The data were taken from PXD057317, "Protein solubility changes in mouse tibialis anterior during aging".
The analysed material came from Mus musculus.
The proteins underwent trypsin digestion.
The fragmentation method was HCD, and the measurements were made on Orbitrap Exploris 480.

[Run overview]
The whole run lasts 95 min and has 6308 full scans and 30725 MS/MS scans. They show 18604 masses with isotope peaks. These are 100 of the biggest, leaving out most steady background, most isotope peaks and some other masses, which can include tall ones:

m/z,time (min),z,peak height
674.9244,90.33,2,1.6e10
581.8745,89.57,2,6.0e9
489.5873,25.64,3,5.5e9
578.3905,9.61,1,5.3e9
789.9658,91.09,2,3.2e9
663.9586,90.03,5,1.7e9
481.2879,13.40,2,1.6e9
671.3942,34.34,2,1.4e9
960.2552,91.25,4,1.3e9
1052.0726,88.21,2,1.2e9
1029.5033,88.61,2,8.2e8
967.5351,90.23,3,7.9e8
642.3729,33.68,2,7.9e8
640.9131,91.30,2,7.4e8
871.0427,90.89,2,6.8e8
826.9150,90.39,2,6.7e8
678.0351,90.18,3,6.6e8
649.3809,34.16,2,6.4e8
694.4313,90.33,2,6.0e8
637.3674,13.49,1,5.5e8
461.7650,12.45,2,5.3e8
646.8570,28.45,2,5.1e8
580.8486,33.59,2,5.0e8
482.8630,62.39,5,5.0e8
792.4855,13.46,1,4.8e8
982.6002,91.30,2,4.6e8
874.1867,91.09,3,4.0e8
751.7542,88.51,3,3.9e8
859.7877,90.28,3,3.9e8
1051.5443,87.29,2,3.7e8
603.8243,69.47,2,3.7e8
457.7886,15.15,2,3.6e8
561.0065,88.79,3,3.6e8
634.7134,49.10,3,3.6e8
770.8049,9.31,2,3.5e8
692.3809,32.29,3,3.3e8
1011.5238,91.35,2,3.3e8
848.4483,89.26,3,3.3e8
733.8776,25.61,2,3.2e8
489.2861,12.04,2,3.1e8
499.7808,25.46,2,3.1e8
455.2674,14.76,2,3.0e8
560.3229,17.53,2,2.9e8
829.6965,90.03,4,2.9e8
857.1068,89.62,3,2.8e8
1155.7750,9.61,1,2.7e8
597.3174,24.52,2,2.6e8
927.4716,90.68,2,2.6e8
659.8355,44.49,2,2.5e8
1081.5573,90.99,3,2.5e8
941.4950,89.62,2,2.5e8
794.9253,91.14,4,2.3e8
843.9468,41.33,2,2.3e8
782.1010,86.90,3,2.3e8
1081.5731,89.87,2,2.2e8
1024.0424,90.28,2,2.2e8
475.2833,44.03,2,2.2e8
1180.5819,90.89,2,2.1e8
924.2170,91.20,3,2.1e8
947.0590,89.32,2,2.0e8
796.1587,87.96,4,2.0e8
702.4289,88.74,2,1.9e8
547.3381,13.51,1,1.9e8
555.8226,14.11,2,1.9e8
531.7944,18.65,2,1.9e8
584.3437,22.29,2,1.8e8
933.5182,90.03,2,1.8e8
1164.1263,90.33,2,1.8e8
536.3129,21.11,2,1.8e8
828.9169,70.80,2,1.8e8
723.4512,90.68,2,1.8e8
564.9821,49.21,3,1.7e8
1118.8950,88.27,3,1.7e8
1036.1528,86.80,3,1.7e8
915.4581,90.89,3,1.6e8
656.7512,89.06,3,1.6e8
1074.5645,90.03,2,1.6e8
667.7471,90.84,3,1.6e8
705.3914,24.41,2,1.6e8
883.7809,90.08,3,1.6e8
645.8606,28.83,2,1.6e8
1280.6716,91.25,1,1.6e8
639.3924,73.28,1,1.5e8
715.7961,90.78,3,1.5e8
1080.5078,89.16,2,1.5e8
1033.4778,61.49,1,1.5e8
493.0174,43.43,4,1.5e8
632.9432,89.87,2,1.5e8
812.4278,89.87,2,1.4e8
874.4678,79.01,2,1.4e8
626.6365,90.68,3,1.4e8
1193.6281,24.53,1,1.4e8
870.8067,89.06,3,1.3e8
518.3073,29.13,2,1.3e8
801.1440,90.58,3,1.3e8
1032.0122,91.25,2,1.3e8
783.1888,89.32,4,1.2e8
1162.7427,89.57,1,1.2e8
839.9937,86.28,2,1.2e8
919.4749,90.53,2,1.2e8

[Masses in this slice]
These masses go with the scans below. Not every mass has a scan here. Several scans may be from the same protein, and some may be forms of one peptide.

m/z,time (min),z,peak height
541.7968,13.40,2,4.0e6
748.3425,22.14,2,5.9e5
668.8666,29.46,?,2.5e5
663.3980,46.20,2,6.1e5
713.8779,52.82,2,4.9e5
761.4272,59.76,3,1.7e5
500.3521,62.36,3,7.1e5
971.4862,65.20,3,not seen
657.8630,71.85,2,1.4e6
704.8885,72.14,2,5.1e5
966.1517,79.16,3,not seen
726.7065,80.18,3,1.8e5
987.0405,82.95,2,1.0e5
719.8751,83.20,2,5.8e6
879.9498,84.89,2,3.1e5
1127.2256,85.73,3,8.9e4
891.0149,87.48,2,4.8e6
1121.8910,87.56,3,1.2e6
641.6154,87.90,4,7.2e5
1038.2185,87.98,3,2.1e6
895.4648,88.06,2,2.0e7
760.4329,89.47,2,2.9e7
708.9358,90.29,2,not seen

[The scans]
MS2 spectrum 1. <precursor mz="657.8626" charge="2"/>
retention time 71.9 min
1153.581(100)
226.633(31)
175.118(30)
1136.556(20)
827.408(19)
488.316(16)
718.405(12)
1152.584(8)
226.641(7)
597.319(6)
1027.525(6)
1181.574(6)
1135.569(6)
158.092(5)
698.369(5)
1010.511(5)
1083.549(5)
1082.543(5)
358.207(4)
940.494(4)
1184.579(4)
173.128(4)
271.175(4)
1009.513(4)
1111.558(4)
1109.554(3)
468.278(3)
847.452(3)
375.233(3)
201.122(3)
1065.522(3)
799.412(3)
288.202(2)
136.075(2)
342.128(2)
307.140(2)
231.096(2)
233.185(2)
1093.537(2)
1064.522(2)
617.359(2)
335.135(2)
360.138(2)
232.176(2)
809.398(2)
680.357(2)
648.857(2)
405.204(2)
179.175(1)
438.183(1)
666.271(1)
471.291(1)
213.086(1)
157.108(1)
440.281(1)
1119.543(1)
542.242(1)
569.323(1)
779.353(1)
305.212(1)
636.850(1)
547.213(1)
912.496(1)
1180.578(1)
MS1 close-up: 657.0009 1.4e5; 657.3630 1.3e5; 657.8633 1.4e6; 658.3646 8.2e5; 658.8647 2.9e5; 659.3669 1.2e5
Assignments: 175.12: y1 +R, 288.20: y2 +L, 375.23: y3 +S, 488.32: y4 +L, 617.36: y5 +E, 718.41: y6 +T, 847.45: y7 +E, 468.28: b1 +[TMTpro]-Y, 597.32: b2 +E, 698.37: b3 +T, 827.41: b4 +E, 940.49: b5 +L, 1027.53: b6 +S, 157.11: y1-H2O, 158.09: y1-NH3, 271.18: y2-NH3, 358.21: y3-NH3, 471.29: y4-NH3, 680.36: b3-H2O, 809.40: b4-H2O, 1009.51: b6-H2O, 440.28: a1, 569.32: a2, 799.41: a4, 912.50: a5, 648.86: parent-H2O++, 342.13: int(ETE-H2O), 360.14: int(ETE), 136.08: imm(Y), 305.21: whole tag
Peptide: [TMTpro]-YETELSLR, high
Source protein: Keratin, type I cuticular Ha6 (Krt36, B1AQ75) (or a close relative), a common contaminant

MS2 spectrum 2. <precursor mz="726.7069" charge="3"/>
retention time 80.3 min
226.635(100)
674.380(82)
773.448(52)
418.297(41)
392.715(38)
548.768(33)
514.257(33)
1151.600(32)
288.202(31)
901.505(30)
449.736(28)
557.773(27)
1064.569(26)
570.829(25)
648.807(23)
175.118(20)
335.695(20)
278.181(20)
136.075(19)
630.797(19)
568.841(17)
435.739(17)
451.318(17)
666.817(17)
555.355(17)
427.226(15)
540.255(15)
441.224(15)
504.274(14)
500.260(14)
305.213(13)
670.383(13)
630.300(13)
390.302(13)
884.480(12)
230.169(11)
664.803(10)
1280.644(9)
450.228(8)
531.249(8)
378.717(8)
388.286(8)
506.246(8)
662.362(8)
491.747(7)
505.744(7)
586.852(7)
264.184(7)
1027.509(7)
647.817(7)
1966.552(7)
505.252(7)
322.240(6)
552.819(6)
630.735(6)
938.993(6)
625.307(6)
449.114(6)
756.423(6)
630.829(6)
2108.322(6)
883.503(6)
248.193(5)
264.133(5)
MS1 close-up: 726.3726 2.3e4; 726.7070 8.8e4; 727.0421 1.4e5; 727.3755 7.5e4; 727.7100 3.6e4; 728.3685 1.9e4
Assignments: 175.12: y1 +R, 288.20: y2 +L, 504.27: y4 +SE, 674.38: y6 +GL, 773.45: y7 +V, 901.51: y8 +Q, 1064.57: y9 +Y, 1151.60: y10 +S, 1280.64: y11 +E, 418.30: b1 +[TMTpro]-I, 555.36: b2 +H, 278.18: b2++, 670.38: b3 +D, 335.70: b3++, 392.72: b4++ +N, 449.74: b5++ +N, 1027.51: b6 +E, 514.26: b6++, 557.77: b7++ +S, 756.42: y7-NH3, 378.72: y7-NH3++, 883.50: y8-H2O, 884.48: y8-NH3, 441.22: b5-NH3++, 505.25: b6-H2O++, 505.74: b6-NH3++, 548.77: b7-H2O++, 630.30: b8-H2O++, 630.80: b8-NH3++, 390.30: a1, 136.08: imm(Y), 305.21: whole tag, 506.25: b6-NH3++ iso1
Peptide: [TMTpro]-IHDNNESYQVGLSELR, high
Source protein: RB1-inducible coiled-coil protein 1 (Rb1cc1, Q9ESK9)

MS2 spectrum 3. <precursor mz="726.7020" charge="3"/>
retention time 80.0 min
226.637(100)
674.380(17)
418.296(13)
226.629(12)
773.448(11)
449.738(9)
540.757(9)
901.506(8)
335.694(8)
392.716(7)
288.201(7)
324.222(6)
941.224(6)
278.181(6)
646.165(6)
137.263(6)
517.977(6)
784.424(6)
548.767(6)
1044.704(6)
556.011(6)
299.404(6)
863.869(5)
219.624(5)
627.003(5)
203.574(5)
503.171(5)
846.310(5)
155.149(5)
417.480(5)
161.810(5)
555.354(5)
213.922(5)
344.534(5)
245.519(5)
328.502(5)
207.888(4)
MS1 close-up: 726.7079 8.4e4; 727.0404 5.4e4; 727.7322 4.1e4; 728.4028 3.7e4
The same precursor as scan 2 and at about the same time. The peaks in common include scan 2's b2++, b3++, b4++, b5++, y2, y6, y7 and y8.
Assignments: 288.20: y2 +LR, 674.38: y6, 773.45: y7 +V, 901.51: y8 +Q, 418.30: b1 +[TMTpro]-I, 555.35: b2 +H, 278.18: b2++, 335.69: b3++ +D, 784.42: b4 +N, 392.72: b4++, 449.74: b5++ +N, 548.77: b7-H2O++
Peptide: [TMTpro]-IHDNNESYQVGLSELR, fairly high
Source protein: RB1-inducible coiled-coil protein 1 (Rb1cc1, Q9ESK9)

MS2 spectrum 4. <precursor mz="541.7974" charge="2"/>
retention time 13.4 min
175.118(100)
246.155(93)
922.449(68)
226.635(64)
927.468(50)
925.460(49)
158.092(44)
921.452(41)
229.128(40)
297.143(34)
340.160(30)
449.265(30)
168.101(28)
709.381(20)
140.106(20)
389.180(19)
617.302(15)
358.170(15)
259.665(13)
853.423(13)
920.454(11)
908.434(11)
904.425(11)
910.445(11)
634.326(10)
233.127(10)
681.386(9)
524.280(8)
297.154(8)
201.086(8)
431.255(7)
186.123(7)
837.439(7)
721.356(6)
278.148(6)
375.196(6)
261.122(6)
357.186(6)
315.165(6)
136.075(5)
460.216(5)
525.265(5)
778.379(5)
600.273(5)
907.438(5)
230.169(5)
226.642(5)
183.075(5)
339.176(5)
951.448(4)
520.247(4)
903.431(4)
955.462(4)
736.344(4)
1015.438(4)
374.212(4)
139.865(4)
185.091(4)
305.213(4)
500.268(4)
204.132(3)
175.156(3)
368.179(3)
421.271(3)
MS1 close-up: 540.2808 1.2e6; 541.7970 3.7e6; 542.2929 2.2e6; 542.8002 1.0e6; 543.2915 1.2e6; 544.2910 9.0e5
Assignments: 175.12: y1 +R, 246.16: y2 +A, 374.21: y3 +Q, 634.33: y5 +PY, 721.36: y6 +S, 449.27: b2 +[TMTpro]-GS, 709.38: b4 +PY, 837.44: b5 +Q, 158.09: y1-NH3, 229.13: y2-NH3, 357.19: y3-NH3, 520.25: y4-NH3, 617.30: y5-NH3, 431.26: b2-H2O, 421.27: a2, 681.39: a4, 389.18: int(PYQ), 460.22: int(PYQA), 136.08: imm(Y), 305.21: whole tag
Peptide: [TMTpro]-GSPYQAR, high
Source protein: Cardiac-enriched FHL2-interacting protein (CEFIP, D3Z1D3)

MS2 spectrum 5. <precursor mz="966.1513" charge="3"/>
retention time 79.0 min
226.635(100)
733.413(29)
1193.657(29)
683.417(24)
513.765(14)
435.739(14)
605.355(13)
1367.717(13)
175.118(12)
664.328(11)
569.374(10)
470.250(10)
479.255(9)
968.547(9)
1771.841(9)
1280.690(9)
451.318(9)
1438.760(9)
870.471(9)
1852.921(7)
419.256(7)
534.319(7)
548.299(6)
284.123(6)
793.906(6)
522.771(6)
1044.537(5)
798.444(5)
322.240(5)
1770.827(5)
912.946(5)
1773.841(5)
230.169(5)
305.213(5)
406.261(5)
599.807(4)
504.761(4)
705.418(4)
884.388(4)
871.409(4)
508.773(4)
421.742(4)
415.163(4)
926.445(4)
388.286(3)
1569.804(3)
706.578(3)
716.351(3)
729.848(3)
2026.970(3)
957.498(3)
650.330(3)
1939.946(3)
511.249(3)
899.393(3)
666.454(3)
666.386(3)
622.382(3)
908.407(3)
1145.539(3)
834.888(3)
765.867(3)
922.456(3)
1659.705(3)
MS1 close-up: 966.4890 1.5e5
Assignments: 175.12: y1 +R, 569.37: y5, 683.42: y6 +N, 798.44: y7 +D, 968.55: y9 +GL, 1193.66: y11 +PQ, 1280.69: y12 +S, 1367.72: y13 +S, 1438.76: y14 +A, 1569.80: y15 +M, 1852.92: y18 +PGE, 1939.95: y19 +S, 2026.97: y20 +S, 406.26: b1 +[TMTpro]-T, 534.32: b2 +Q, 605.36: b3 +A, 733.41: b4 +Q, 870.47: b5 +H, 435.74: b5++, 957.50: b6 +S, 479.26: b6++, 1044.54: b7 +S, 522.77: b7++, 599.81: b9++ +PG, 664.33: b10++ +E, 729.85: b11++ +M, 666.39: y6-NH3, 470.25: b6-H2O++, 513.77: b7-H2O++, 705.42: a4, 284.12: int(PGE), 415.16: int(PGEM), 511.25: int(PQGLD), 305.21: whole tag
Peptide: [TMTpro]-TQAQHSSPGEMASSPQGLDNPALLR, high
Source protein: Protein DDI1 homolog 2 (Ddi2, A2ADY9)

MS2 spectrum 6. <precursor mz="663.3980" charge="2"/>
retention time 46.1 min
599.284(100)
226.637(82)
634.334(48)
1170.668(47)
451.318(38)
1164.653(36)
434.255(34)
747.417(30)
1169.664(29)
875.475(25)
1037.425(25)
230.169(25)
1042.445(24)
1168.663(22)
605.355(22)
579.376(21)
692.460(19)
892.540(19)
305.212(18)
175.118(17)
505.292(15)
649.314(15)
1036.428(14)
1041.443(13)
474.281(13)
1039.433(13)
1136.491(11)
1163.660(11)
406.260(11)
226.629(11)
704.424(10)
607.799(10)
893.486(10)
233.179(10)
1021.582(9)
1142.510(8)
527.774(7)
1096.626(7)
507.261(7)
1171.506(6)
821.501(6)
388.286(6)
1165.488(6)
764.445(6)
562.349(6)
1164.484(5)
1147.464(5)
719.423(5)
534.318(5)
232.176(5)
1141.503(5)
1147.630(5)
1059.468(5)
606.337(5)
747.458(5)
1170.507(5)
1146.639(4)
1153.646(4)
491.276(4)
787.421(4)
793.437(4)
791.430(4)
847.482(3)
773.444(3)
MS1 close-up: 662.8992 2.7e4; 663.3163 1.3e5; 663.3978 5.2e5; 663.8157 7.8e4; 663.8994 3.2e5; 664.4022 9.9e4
Assignments: 451.32: y1 +K[TMTpro], 579.38: y3 +GA, 692.46: y4 +L, 821.50: y5 +E, 892.54: y6 +A, 434.26: b1 +[TMTpro]-E, 505.29: b2 +A, 634.33: b3 +E, 747.42: b4 +L, 875.48: b6 +GA, 562.35: y3-NH3, 406.26: a1, 606.34: a3, 719.42: a4, 847.48: a6, 305.21: whole tag
Peptide: [TMTpro]-EAELGAK[TMTpro], high
Source protein: Polyadenylate-binding protein (Pabpc4, Q6PHQ9)

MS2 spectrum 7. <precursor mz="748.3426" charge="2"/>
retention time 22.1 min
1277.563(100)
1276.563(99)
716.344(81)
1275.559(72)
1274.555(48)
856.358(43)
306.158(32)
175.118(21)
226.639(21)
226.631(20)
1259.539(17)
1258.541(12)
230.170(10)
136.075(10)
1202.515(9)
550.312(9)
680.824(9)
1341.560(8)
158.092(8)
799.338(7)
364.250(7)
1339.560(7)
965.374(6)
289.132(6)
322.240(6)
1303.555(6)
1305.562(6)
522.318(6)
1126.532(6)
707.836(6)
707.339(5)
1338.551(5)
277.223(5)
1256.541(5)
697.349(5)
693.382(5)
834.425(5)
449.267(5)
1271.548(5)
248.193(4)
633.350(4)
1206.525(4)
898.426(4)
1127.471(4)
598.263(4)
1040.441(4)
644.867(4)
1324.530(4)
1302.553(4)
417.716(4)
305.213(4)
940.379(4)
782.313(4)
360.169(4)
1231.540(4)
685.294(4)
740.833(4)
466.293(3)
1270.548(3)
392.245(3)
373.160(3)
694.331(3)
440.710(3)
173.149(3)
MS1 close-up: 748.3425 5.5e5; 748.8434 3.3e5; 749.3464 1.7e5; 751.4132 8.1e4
Assignments: 175.12: y1 +R, 306.16: y2 +M, 598.26: y4 +YE, 685.29: y5 +S, 799.34: y6 +N, 392.25: b1 +[TMTpro]-S, 449.27: b2 +G, 550.31: b3 +T, 697.35: b4 +M[Oxidation], 898.43: b6 +NS, 158.09: y1-NH3, 289.13: y2-NH3, 782.31: y6-NH3, 1040.44: y9-CH4SO, 633.35: b4-CH4SO, 834.43: b6-CH4SO, 1126.53: b8-CH4SO, 1303.56: b9-H2O, 364.25: a1, 522.32: a3, 716.34: parent-CH4SO++, 136.08: imm(Y), 305.21: whole tag
Peptide: [TMTpro]-SGTM[Oxidation]NSYEMR, high
Source protein: Calpain-2 catalytic subunit (Capn2, O08529)

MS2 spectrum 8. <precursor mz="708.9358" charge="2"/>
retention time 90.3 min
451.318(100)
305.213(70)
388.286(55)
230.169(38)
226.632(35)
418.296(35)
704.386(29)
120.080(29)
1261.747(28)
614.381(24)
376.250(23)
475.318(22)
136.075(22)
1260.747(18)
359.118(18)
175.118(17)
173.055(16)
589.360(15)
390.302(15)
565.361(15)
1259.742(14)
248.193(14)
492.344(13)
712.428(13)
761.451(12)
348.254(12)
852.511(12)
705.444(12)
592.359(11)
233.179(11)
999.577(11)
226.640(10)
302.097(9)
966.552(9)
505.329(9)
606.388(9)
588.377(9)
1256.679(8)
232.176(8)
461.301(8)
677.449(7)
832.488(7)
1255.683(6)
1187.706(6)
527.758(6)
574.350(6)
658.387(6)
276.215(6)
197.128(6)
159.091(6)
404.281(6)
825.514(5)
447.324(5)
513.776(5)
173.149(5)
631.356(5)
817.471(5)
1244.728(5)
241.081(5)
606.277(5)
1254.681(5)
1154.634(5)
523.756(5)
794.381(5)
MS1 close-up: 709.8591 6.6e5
Assignments: 451.32: y1 +K[TMTpro], 565.36: y2 +N, 712.43: y3 +F, 825.51: y4 +L, 999.58: y6 +SS, 418.30: b1 +[TMTpro]-L, 505.33: b2 +S, 592.36: b3 +S, 705.44: b4 +L, 852.51: b5 +F, 966.55: b6 +N, 574.35: b3-H2O, 390.30: a1, 677.45: a4, 120.08: imm(F), 305.21: whole tag
Peptide: [TMTpro]-LSSLFNK[TMTpro], high
Source protein: Protein phosphatase 1 regulatory subunit 12B (Ppp1r12b, Q8BG95)

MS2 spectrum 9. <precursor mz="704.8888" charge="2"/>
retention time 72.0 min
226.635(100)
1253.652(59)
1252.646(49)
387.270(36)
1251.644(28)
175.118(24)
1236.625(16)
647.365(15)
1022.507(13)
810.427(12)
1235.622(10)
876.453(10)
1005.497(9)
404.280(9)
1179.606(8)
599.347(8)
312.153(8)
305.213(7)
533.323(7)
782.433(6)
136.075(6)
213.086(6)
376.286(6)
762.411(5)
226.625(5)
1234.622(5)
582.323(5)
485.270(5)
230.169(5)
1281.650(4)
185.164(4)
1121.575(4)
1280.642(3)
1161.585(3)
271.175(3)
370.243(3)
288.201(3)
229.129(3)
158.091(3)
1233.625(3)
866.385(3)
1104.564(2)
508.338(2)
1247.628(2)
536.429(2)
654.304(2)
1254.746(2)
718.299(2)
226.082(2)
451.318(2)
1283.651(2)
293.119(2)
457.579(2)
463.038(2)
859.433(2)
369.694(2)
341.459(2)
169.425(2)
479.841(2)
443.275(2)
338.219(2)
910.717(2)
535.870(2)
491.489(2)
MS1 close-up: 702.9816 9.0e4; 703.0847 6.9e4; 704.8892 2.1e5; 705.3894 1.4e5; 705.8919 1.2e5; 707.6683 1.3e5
Assignments: 175.12: y1 +R, 288.20: y2 +I, 387.27: y3 +V, 599.35: y5 +PD, 762.41: y6 +Y, 876.45: y7 +N, 1005.50: y8 +E, 404.28: b1 +[TMTpro]-V, 533.32: b2 +E, 647.37: b3 +N, 810.43: b4 +Y, 1022.51: b6 +PD, 1121.58: b7 +V, 158.09: y1-NH3, 271.18: y2-NH3, 370.24: y3-NH3, 485.27: y4-NH3, 582.32: y5-NH3, 859.43: y7-NH3, 376.29: a1, 782.43: a4, 312.15: int(PDV), 136.08: imm(Y), 305.21: whole tag
Peptide: [TMTpro]-VENYPDVIR, high
Source protein: Exportin-7 (Xpo7, Q9EPK7)

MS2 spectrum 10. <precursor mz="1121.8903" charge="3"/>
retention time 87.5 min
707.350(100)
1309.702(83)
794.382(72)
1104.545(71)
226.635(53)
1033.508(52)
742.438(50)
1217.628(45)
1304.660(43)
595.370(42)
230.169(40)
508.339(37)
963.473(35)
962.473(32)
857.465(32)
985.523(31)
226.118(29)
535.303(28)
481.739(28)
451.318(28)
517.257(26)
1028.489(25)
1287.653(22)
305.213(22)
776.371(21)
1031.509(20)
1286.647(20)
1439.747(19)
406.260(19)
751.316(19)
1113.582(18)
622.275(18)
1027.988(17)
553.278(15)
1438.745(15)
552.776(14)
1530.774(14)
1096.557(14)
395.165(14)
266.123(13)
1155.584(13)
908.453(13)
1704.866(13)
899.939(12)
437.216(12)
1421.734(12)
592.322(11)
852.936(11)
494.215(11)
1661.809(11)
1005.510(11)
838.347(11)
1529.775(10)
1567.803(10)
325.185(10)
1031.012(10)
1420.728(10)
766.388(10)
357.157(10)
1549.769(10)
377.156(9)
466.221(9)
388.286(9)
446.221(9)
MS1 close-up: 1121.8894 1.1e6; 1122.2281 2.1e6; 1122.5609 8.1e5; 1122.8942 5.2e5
Assignments: 451.32: y1 +K[TMTpro], 508.34: y2 +G, 595.37: y3 +S, 742.44: y4 +F, 857.47: y5 +D, 985.52: y6 +Q, 1113.58: y7 +Q, 1309.70: y9 +PV, 1438.75: y10 +E, 406.26: b1 +[TMTpro]-T, 535.30: b2 +E, 592.32: b3 +G, 707.35: b4 +D, 794.38: b5 +S, 962.47: b7 +PA, 1033.51: b8 +A, 1104.55: b9 +A, 1217.63: b10 +L, 1304.66: b11 +S, 1529.78: b13 +PQ, 963.47: b16++ +MHQ, 1027.99: b17++ +E, 1096.56: y7-NH3, 1420.73: y10-H2O, 1549.77: y11-NH3, 776.37: b5-H2O, 1286.65: b11-H2O, 766.39: a5, 1005.51: a8, 226.12: int(PQ), 266.12: int(HQ), 325.19: int(PVQ), 357.16: int(PQM), 377.16: int(HQE-H2O), 395.17: int(HQE), 494.22: int(PQMH), 622.28: int(PQMHQ), 751.32: int(PQMHQE), 305.21: whole tag, 1028.49: b17++ iso1, 1287.65: b11-H2O iso1, 1421.73: y10-H2O iso1, 1439.75: y10 iso1, 1530.77: b13 iso1
Peptide: [TMTpro]-TEGDSPAAALSPQMHQEPVQQDFSGK[TMTpro], high
Source protein: Ankyrin-2 (Ank2, Q8C8R3)

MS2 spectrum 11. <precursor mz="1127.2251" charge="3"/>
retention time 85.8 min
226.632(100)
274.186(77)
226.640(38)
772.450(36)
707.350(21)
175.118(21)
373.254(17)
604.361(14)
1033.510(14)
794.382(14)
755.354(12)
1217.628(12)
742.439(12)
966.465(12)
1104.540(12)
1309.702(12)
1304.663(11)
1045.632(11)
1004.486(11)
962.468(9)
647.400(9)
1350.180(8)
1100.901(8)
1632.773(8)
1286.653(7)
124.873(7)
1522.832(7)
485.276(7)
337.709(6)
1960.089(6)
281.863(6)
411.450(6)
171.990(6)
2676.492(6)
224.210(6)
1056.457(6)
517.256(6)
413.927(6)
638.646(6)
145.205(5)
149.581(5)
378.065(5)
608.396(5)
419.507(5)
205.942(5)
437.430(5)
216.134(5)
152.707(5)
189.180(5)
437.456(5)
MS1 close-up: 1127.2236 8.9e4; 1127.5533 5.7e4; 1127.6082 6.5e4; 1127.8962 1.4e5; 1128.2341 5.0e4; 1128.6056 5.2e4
Compared with scan 10, the neutral mass is about 16.00 Da heavier. Recurring here: scan 10's b5, b7, b8, b9, b10, b11, y4 and y9.
Assignments: 742.44: y4, 1309.70: y9, 707.35: b4, 794.38: b5 +S, 962.47: b7 +PA, 1033.51: b8 +A, 1104.54: b9 +A, 1217.63: b10 +L, 1304.66: b11 +S, 1286.65: b11-H2O
Peptide: [TMTpro]-TEGDSPAAALSPQM[Oxidation]HQEPVQQDFSGK[TMTpro], fairly high
Source protein: Ankyrin-2 (Ank2, Q8C8R3)

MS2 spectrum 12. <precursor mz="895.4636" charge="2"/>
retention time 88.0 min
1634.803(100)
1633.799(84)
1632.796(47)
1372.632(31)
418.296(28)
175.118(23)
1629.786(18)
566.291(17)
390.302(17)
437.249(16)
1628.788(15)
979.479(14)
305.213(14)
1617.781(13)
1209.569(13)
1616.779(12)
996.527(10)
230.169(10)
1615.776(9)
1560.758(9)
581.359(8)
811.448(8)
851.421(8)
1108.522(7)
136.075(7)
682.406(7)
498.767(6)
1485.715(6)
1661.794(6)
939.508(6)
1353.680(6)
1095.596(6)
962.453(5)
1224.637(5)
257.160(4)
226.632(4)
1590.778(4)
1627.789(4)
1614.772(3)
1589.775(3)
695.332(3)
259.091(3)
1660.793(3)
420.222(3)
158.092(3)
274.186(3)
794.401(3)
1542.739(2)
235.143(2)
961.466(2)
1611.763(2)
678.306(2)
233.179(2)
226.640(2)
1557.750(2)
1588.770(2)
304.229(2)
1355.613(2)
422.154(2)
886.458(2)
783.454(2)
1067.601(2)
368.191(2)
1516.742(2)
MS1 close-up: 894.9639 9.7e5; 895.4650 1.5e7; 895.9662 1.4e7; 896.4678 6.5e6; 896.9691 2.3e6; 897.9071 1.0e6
Assignments: 175.12: y1 +R, 274.19: y2 +V, 437.25: y3 +Y, 566.29: y4 +E, 695.33: y5 +E, 794.40: y6 +V, 851.42: y7 +G, 979.48: y8 +Q, 1108.52: y9 +E, 1209.57: y10 +T, 1372.63: y11 +Y, 418.30: b1 +[TMTpro]-I, 581.36: b2 +Y, 682.41: b3 +T, 811.45: b4 +E, 939.51: b5 +Q, 996.53: b6 +G, 1095.60: b7 +V, 1224.64: b8 +E, 1353.68: b9 +E, 1516.74: b10 +Y, 158.09: y1-NH3, 257.16: y2-NH3, 420.22: y3-NH3, 678.31: y5-NH3, 961.47: y8-H2O, 962.45: y8-NH3, 1355.61: y11-NH3, 390.30: a1, 783.45: a4, 1067.60: a7, 886.46: parent-H2O++, 259.09: int(EE), 422.15: int(EEY), 136.08: imm(Y), 305.21: whole tag
Peptide: [TMTpro]-IYTEQGVEEYVR, high
Source protein: Cytosolic 5'-nucleotidase 1A (Nt5c1a, A3KFX0)

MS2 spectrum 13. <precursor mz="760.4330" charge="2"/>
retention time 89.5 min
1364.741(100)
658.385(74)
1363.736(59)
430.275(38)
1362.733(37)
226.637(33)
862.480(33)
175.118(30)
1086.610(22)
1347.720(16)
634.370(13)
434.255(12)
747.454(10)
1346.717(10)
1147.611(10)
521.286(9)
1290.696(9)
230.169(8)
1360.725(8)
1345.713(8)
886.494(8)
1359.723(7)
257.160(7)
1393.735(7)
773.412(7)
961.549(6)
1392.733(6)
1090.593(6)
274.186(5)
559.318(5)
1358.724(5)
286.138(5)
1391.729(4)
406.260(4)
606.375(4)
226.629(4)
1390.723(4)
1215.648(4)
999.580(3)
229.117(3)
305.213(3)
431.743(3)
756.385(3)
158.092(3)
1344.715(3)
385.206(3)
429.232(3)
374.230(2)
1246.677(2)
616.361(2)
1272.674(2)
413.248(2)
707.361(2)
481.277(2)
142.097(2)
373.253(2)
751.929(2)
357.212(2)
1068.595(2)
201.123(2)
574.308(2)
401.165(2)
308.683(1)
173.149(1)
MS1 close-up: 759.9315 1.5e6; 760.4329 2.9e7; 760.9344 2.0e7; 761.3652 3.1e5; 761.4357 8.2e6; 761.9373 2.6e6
Assignments: 175.12: y1 +R, 274.19: y2 +V, 373.25: y3 +V, 430.28: y4 +G, 559.32: y5 +E, 658.39: y6 +V, 773.41: y7 +D, 886.49: y8 +I, 999.58: y9 +I, 1086.61: y10 +S, 434.26: b1 +[TMTpro]-E, 521.29: b2 +S, 634.37: b3 +I, 747.45: b4 +I, 862.48: b5 +D, 961.55: b6 +V, 1090.59: b7 +E, 1147.61: b8 +G, 1246.68: b9 +V, 158.09: y1-NH3, 257.16: y2-NH3, 413.25: y4-NH3, 756.39: y7-NH3, 1068.60: y10-H2O, 616.36: b3-H2O, 406.26: a1, 606.38: a3, 201.12: int(SI), 229.12: int(ID), 286.14: int(VEG), 385.21: int(VEGV), 401.17: int(DVEG), 429.23: int(SIID), 305.21: whole tag
Peptide: [TMTpro]-ESIIDVEGVVR, high
Source protein: Aspartate--tRNA ligase, cytoplasmic (Dars1, Q922B2)

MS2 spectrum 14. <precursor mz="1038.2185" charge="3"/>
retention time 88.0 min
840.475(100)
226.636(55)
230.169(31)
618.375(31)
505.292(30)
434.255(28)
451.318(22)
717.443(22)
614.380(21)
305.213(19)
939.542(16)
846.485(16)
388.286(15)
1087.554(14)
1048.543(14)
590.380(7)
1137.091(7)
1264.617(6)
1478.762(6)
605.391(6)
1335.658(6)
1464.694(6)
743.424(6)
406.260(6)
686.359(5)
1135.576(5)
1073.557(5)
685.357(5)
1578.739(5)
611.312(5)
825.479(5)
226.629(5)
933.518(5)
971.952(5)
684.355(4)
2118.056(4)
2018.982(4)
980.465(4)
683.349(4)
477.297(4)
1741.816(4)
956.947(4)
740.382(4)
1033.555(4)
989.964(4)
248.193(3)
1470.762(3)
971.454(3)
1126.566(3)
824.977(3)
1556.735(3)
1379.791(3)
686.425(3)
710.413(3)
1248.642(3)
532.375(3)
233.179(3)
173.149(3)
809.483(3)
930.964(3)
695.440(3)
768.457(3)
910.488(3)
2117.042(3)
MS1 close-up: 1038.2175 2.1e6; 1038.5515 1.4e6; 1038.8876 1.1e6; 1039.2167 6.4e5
Assignments: 451.32: y1 +K[TMTpro], 614.38: y2 +Y, 743.42: y3 +E, 840.48: y4 +P, 939.54: y5 +V, 686.43: y6++ +K[TMTpro], 824.98: y8++ +NY, 434.26: b1 +[TMTpro]-E, 505.29: b2 +A, 618.38: b3 +I, 717.44: b4 +V, 846.49: b5 +E, 933.52: b6 +S, 1048.54: b7 +D, 1135.58: b8 +S, 1264.62: b9 +E, 1335.66: b10 +A, 1464.69: b11 +E, 1578.74: b12 +N, 1741.82: b13 +Y, 1087.55: b14++ +K[TMTpro], 1137.09: b15++ +V, 406.26: a1, 477.30: a2, 590.38: a3, 532.38: int(K[TMTpro]V), 695.44: int(YK[TMTpro]V), 710.41: int(NYK[TMTpro]), 809.48: int(NYK[TMTpro]V), 305.21: whole tag, 825.48: y8++ iso1
Peptide: [TMTpro]-EAIVESDSEAENYK[TMTpro]VPEYK[TMTpro], high
Source protein: Intermembrane lipid transfer protein VPS13A (Vps13a, Q5H8C4)

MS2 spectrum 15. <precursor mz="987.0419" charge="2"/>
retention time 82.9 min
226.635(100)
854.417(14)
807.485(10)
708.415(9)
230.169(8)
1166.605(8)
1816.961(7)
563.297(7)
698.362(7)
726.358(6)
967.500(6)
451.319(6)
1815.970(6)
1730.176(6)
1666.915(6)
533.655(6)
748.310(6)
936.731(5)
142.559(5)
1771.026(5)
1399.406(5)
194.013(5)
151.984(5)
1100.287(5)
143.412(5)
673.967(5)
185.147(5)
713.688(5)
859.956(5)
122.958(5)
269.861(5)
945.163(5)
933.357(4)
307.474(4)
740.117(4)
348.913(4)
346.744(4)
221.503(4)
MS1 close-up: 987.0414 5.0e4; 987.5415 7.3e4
Assignments: 451.32: y1 +K[TMTpro], 708.42: y3 +EQ, 807.49: y4 +V, 563.30: b2 +[TMTpro]-EE, 726.36: b3 +Y, 854.42: b4 +Q, 967.50: b5 +L, 1166.61: b7 +AQ, 698.36: a3
Peptide: [TMTpro]-EEYQLAQVEQK[TMTpro], high
Source protein: Nucleolar RNA helicase 2 (Ddx21, Q9JIK5)

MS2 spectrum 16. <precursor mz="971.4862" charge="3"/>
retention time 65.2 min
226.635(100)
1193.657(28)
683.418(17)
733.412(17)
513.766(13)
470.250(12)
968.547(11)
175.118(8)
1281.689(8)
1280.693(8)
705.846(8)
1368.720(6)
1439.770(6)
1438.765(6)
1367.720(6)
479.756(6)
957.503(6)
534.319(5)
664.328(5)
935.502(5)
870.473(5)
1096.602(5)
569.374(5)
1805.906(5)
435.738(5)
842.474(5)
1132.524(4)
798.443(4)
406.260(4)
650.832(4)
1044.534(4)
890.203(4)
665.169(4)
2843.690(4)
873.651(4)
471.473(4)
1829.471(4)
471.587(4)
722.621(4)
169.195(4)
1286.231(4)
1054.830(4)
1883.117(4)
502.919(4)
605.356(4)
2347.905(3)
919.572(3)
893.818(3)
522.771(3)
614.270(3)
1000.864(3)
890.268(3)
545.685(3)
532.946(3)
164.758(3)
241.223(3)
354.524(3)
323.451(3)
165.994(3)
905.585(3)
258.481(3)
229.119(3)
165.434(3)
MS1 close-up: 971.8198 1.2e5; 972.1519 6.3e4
Against scan 5, the neutral mass is about 16.00 Da heavier. The peaks in common include that scan's y5, y6, y7, y9, y11, y12, y13 and y14.
Assignments: 175.12: y1 +R, 569.37: y5, 683.42: y6 +N, 798.44: y7 +D, 968.55: y9 +GL, 1096.60: y10 +Q, 1193.66: y11 +P, 1280.69: y12 +S, 1367.72: y13 +S, 1438.77: y14 +A, 406.26: b1 +[TMTpro]-T, 534.32: b2 +Q, 605.36: b3 +A, 733.41: b4 +Q, 870.47: b5 +H, 435.74: b5++, 957.50: b6 +S, 1044.53: b7 +S, 522.77: b7++, 664.33: b10++ +PGE, 470.25: b6-H2O++, 513.77: b7-H2O++, 842.47: a5, 229.12: int(LD), 1281.69: y12 iso1, 1368.72: y13 iso1, 1439.77: y14 iso1
Peptide: [TMTpro]-TQAQHSSPGEM[Oxidation]ASSPQGLDNPALLR, high
Source protein: Protein DDI1 homolog 2 (Ddi2, A2ADY9)

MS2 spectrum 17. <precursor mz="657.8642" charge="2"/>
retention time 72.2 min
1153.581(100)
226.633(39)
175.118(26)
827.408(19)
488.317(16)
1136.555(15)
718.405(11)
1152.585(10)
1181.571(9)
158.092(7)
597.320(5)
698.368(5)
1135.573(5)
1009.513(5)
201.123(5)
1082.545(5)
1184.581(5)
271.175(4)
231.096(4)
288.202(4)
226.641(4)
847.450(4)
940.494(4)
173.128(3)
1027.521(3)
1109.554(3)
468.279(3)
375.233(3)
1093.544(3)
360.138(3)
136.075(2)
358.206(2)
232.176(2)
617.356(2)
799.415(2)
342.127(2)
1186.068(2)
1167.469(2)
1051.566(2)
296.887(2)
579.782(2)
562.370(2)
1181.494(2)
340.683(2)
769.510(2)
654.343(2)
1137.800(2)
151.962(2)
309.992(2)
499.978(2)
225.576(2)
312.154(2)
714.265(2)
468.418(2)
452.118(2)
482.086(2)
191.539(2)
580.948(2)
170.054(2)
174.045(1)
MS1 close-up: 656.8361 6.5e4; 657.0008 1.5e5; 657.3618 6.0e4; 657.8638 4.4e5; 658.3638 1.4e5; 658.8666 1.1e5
Same precursor as scan 1 and at about the same time. The peaks in common include that scan's b6, y1, y2, y3, y4, y5, y6 and y7.
Assignments: 175.12: y1 +R, 288.20: y2 +L, 375.23: y3 +S, 488.32: y4 +L, 617.36: y5 +E, 718.41: y6 +T, 847.45: y7 +E, 468.28: b1 +[TMTpro]-Y, 597.32: b2 +E, 698.37: b3 +T, 827.41: b4 +E, 940.49: b5 +L, 1027.52: b6 +S, 158.09: y1-NH3, 271.18: y2-NH3, 358.21: y3-NH3, 1009.51: b6-H2O, 799.42: a4, 342.13: int(ETE-H2O), 360.14: int(ETE), 136.08: imm(Y)
Peptide: [TMTpro]-YETELSLR, high
Source protein: Keratin, type I cuticular Ha6 (Krt36, B1AQ75) (or a close relative), a common contaminant

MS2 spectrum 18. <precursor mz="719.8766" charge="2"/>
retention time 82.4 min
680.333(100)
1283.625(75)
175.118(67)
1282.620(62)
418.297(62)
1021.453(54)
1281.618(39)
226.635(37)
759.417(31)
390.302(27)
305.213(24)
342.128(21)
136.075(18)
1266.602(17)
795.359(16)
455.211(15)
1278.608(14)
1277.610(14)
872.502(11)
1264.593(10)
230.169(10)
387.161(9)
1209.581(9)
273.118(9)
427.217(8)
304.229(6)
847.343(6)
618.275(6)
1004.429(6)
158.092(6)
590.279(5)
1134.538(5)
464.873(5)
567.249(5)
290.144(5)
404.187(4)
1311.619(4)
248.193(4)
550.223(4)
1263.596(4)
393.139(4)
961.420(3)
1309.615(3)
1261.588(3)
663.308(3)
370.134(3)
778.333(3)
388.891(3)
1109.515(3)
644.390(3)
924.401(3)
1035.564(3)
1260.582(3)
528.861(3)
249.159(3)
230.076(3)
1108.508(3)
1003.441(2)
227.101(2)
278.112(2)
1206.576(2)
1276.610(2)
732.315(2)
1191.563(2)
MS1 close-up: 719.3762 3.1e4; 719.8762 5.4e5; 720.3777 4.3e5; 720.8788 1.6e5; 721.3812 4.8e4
Assignments: 175.12: y1 +R, 290.14: y2 +D, 404.19: y3 +N, 567.25: y4 +Y, 680.33: y5 +L, 795.36: y6 +D, 924.40: y7 +E, 1021.45: y8 +P, 418.30: b1 +[TMTpro]-L, 644.39: b3 +PE, 759.42: b4 +D, 872.50: b5 +L, 1035.56: b6 +Y, 158.09: y1-NH3, 273.12: y2-NH3, 387.16: y3-NH3, 550.22: y4-NH3, 663.31: y5-NH3, 778.33: y6-NH3, 1003.44: y8-H2O, 1004.43: y8-NH3, 390.30: a1, 227.10: int(PE), 230.08: int(ND), 278.11: int(YN), 342.13: int(PED), 393.14: int(YND), 455.21: int(PEDL), 618.28: int(PEDLY), 732.32: int(PEDLYN), 136.08: imm(Y), 305.21: whole tag
Peptide: [TMTpro]-LPEDLYNDR, high
Source protein: Cytochrome b-c1 complex subunit 7 (Uqcrb, Q9D855)

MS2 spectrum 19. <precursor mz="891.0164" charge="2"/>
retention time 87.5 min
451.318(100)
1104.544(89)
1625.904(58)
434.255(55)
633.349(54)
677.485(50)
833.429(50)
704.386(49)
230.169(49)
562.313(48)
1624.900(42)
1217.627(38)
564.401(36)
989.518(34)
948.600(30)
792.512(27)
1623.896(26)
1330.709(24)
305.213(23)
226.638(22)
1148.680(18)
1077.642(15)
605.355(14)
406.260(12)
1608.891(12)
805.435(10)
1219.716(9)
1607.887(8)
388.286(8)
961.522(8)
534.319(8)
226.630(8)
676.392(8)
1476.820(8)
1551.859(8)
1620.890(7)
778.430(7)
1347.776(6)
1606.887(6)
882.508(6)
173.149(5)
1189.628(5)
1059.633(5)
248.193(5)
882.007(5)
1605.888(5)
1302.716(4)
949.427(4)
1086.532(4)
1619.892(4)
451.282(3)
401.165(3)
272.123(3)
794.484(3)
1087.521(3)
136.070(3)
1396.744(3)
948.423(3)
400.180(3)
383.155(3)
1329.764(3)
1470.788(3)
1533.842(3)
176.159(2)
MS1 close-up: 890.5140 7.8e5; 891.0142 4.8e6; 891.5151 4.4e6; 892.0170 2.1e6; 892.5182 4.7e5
Assignments: 451.32: y1 +K[TMTpro], 564.40: y2 +I, 677.49: y3 +L, 792.51: y4 +D, 948.60: y6 +GV, 1077.64: y7 +E, 1148.68: y8 +A, 1219.72: y9 +A, 1347.78: y10 +Q, 434.26: b1 +[TMTpro]-E, 562.31: b2 +Q, 633.35: b3 +A, 704.39: b4 +A, 833.43: b5 +E, 989.52: b7 +GV, 1104.54: b8 +D, 1217.63: b9 +L, 1330.71: b10 +I, 1059.63: y7-H2O, 1329.76: y10-H2O, 1086.53: b8-H2O, 1087.52: b8-NH3, 406.26: a1, 534.32: a2, 605.36: a3, 676.39: a4, 805.44: a5, 961.52: a7, 1189.63: a9, 1302.72: a10, 882.01: parent-H2O++, 882.51: parent-NH3++, 272.12: int(AAE), 400.18: int(QAAE), 401.17: int(EGVD), 305.21: whole tag
Peptide: [TMTpro]-EQAAEGVDLIK[TMTpro], high
Source protein: Small ribosomal subunit protein mS22 (Mrps22, Q9CXW2)

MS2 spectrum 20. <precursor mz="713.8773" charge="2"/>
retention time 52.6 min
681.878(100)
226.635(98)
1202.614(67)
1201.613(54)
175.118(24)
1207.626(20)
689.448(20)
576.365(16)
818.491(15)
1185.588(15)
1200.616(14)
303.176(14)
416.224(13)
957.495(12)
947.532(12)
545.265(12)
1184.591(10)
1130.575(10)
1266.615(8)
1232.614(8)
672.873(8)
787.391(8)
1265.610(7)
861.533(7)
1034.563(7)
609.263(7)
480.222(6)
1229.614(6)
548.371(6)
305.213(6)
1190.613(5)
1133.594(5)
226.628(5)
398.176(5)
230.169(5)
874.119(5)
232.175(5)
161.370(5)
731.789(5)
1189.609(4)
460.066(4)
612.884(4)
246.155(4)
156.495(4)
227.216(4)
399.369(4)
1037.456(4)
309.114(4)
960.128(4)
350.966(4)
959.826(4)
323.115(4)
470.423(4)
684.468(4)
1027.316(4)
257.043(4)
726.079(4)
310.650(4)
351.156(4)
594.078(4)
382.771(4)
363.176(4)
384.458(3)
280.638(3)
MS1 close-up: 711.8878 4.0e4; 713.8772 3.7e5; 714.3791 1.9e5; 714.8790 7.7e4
Assignments: 175.12: y1 +R, 246.16: y2 +A, 480.22: y4 +SM[Oxidation], 609.26: y5 +E, 576.37: b3 +[TMTpro]-TGI, 689.45: b4 +L, 818.49: b5 +E, 947.53: b6 +E, 1034.56: b7 +S, 416.22: y4-CH4SO, 545.27: y5-CH4SO, 787.39: y7-CH4SO, 957.50: y9-CH4SO, 548.37: a3, 681.88: parent-CH4SO++, 305.21: whole tag
Peptide: [TMTpro]-TGILEESM[Oxidation]AR, high
Source protein: Synaptopodin (Synpo, Q8CC35)

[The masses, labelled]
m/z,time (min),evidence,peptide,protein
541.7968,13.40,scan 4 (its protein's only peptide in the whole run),[TMTpro]-GSPYQAR,CEFIP (rests on one peptide)
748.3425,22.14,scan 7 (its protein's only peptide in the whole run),[TMTpro]-SGTM[Oxidation]NSYEMR,Capn2 (rests on one peptide)
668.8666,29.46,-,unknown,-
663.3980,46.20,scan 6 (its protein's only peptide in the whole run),[TMTpro]-EAELGAK[TMTpro],Pabpc4 (rests on one peptide)
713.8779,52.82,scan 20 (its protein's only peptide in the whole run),[TMTpro]-TGILEESM[Oxidation]AR,Synpo (rests on one peptide)
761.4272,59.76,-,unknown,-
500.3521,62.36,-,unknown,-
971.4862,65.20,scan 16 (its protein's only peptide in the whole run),[TMTpro]-TQAQHSSPGEM[Oxidation]ASSPQGLDNPALLR,Ddi2 (rests on one peptide)
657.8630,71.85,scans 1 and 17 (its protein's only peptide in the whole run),[TMTpro]-YETELSLR,"Krt36 (or a close relative), a contaminant (rests on one peptide)"
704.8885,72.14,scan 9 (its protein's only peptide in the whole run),[TMTpro]-VENYPDVIR,Xpo7 (rests on one peptide)
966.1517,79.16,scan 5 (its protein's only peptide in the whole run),[TMTpro]-TQAQHSSPGEMASSPQGLDNPALLR,Ddi2 (rests on one peptide)
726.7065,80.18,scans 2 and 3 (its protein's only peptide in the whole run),[TMTpro]-IHDNNESYQVGLSELR,Rb1cc1 (rests on one peptide)
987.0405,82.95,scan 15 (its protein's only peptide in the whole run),[TMTpro]-EEYQLAQVEQK[TMTpro],Ddx21 (rests on one peptide)
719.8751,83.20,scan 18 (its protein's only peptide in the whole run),[TMTpro]-LPEDLYNDR,Uqcrb (rests on one peptide)
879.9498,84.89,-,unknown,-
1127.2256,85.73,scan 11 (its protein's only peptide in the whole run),[TMTpro]-TEGDSPAAALSPQM[Oxidation]HQEPVQQDFSGK[TMTpro],Ank2 (rests on one peptide)
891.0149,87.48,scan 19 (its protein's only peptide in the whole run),[TMTpro]-EQAAEGVDLIK[TMTpro],Mrps22 (rests on one peptide)
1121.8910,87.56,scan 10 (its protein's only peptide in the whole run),[TMTpro]-TEGDSPAAALSPQMHQEPVQQDFSGK[TMTpro],Ank2 (rests on one peptide)
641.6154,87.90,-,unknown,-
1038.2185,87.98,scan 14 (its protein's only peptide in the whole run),[TMTpro]-EAIVESDSEAENYK[TMTpro]VPEYK[TMTpro],Vps13a (rests on one peptide)
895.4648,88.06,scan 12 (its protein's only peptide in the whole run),[TMTpro]-IYTEQGVEEYVR,Nt5c1a (rests on one peptide)
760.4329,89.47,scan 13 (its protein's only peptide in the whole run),[TMTpro]-ESIIDVEGVVR,Dars1 (rests on one peptide)
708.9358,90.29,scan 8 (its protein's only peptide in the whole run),[TMTpro]-LSSLFNK[TMTpro],Ppp1r12b (rests on one peptide)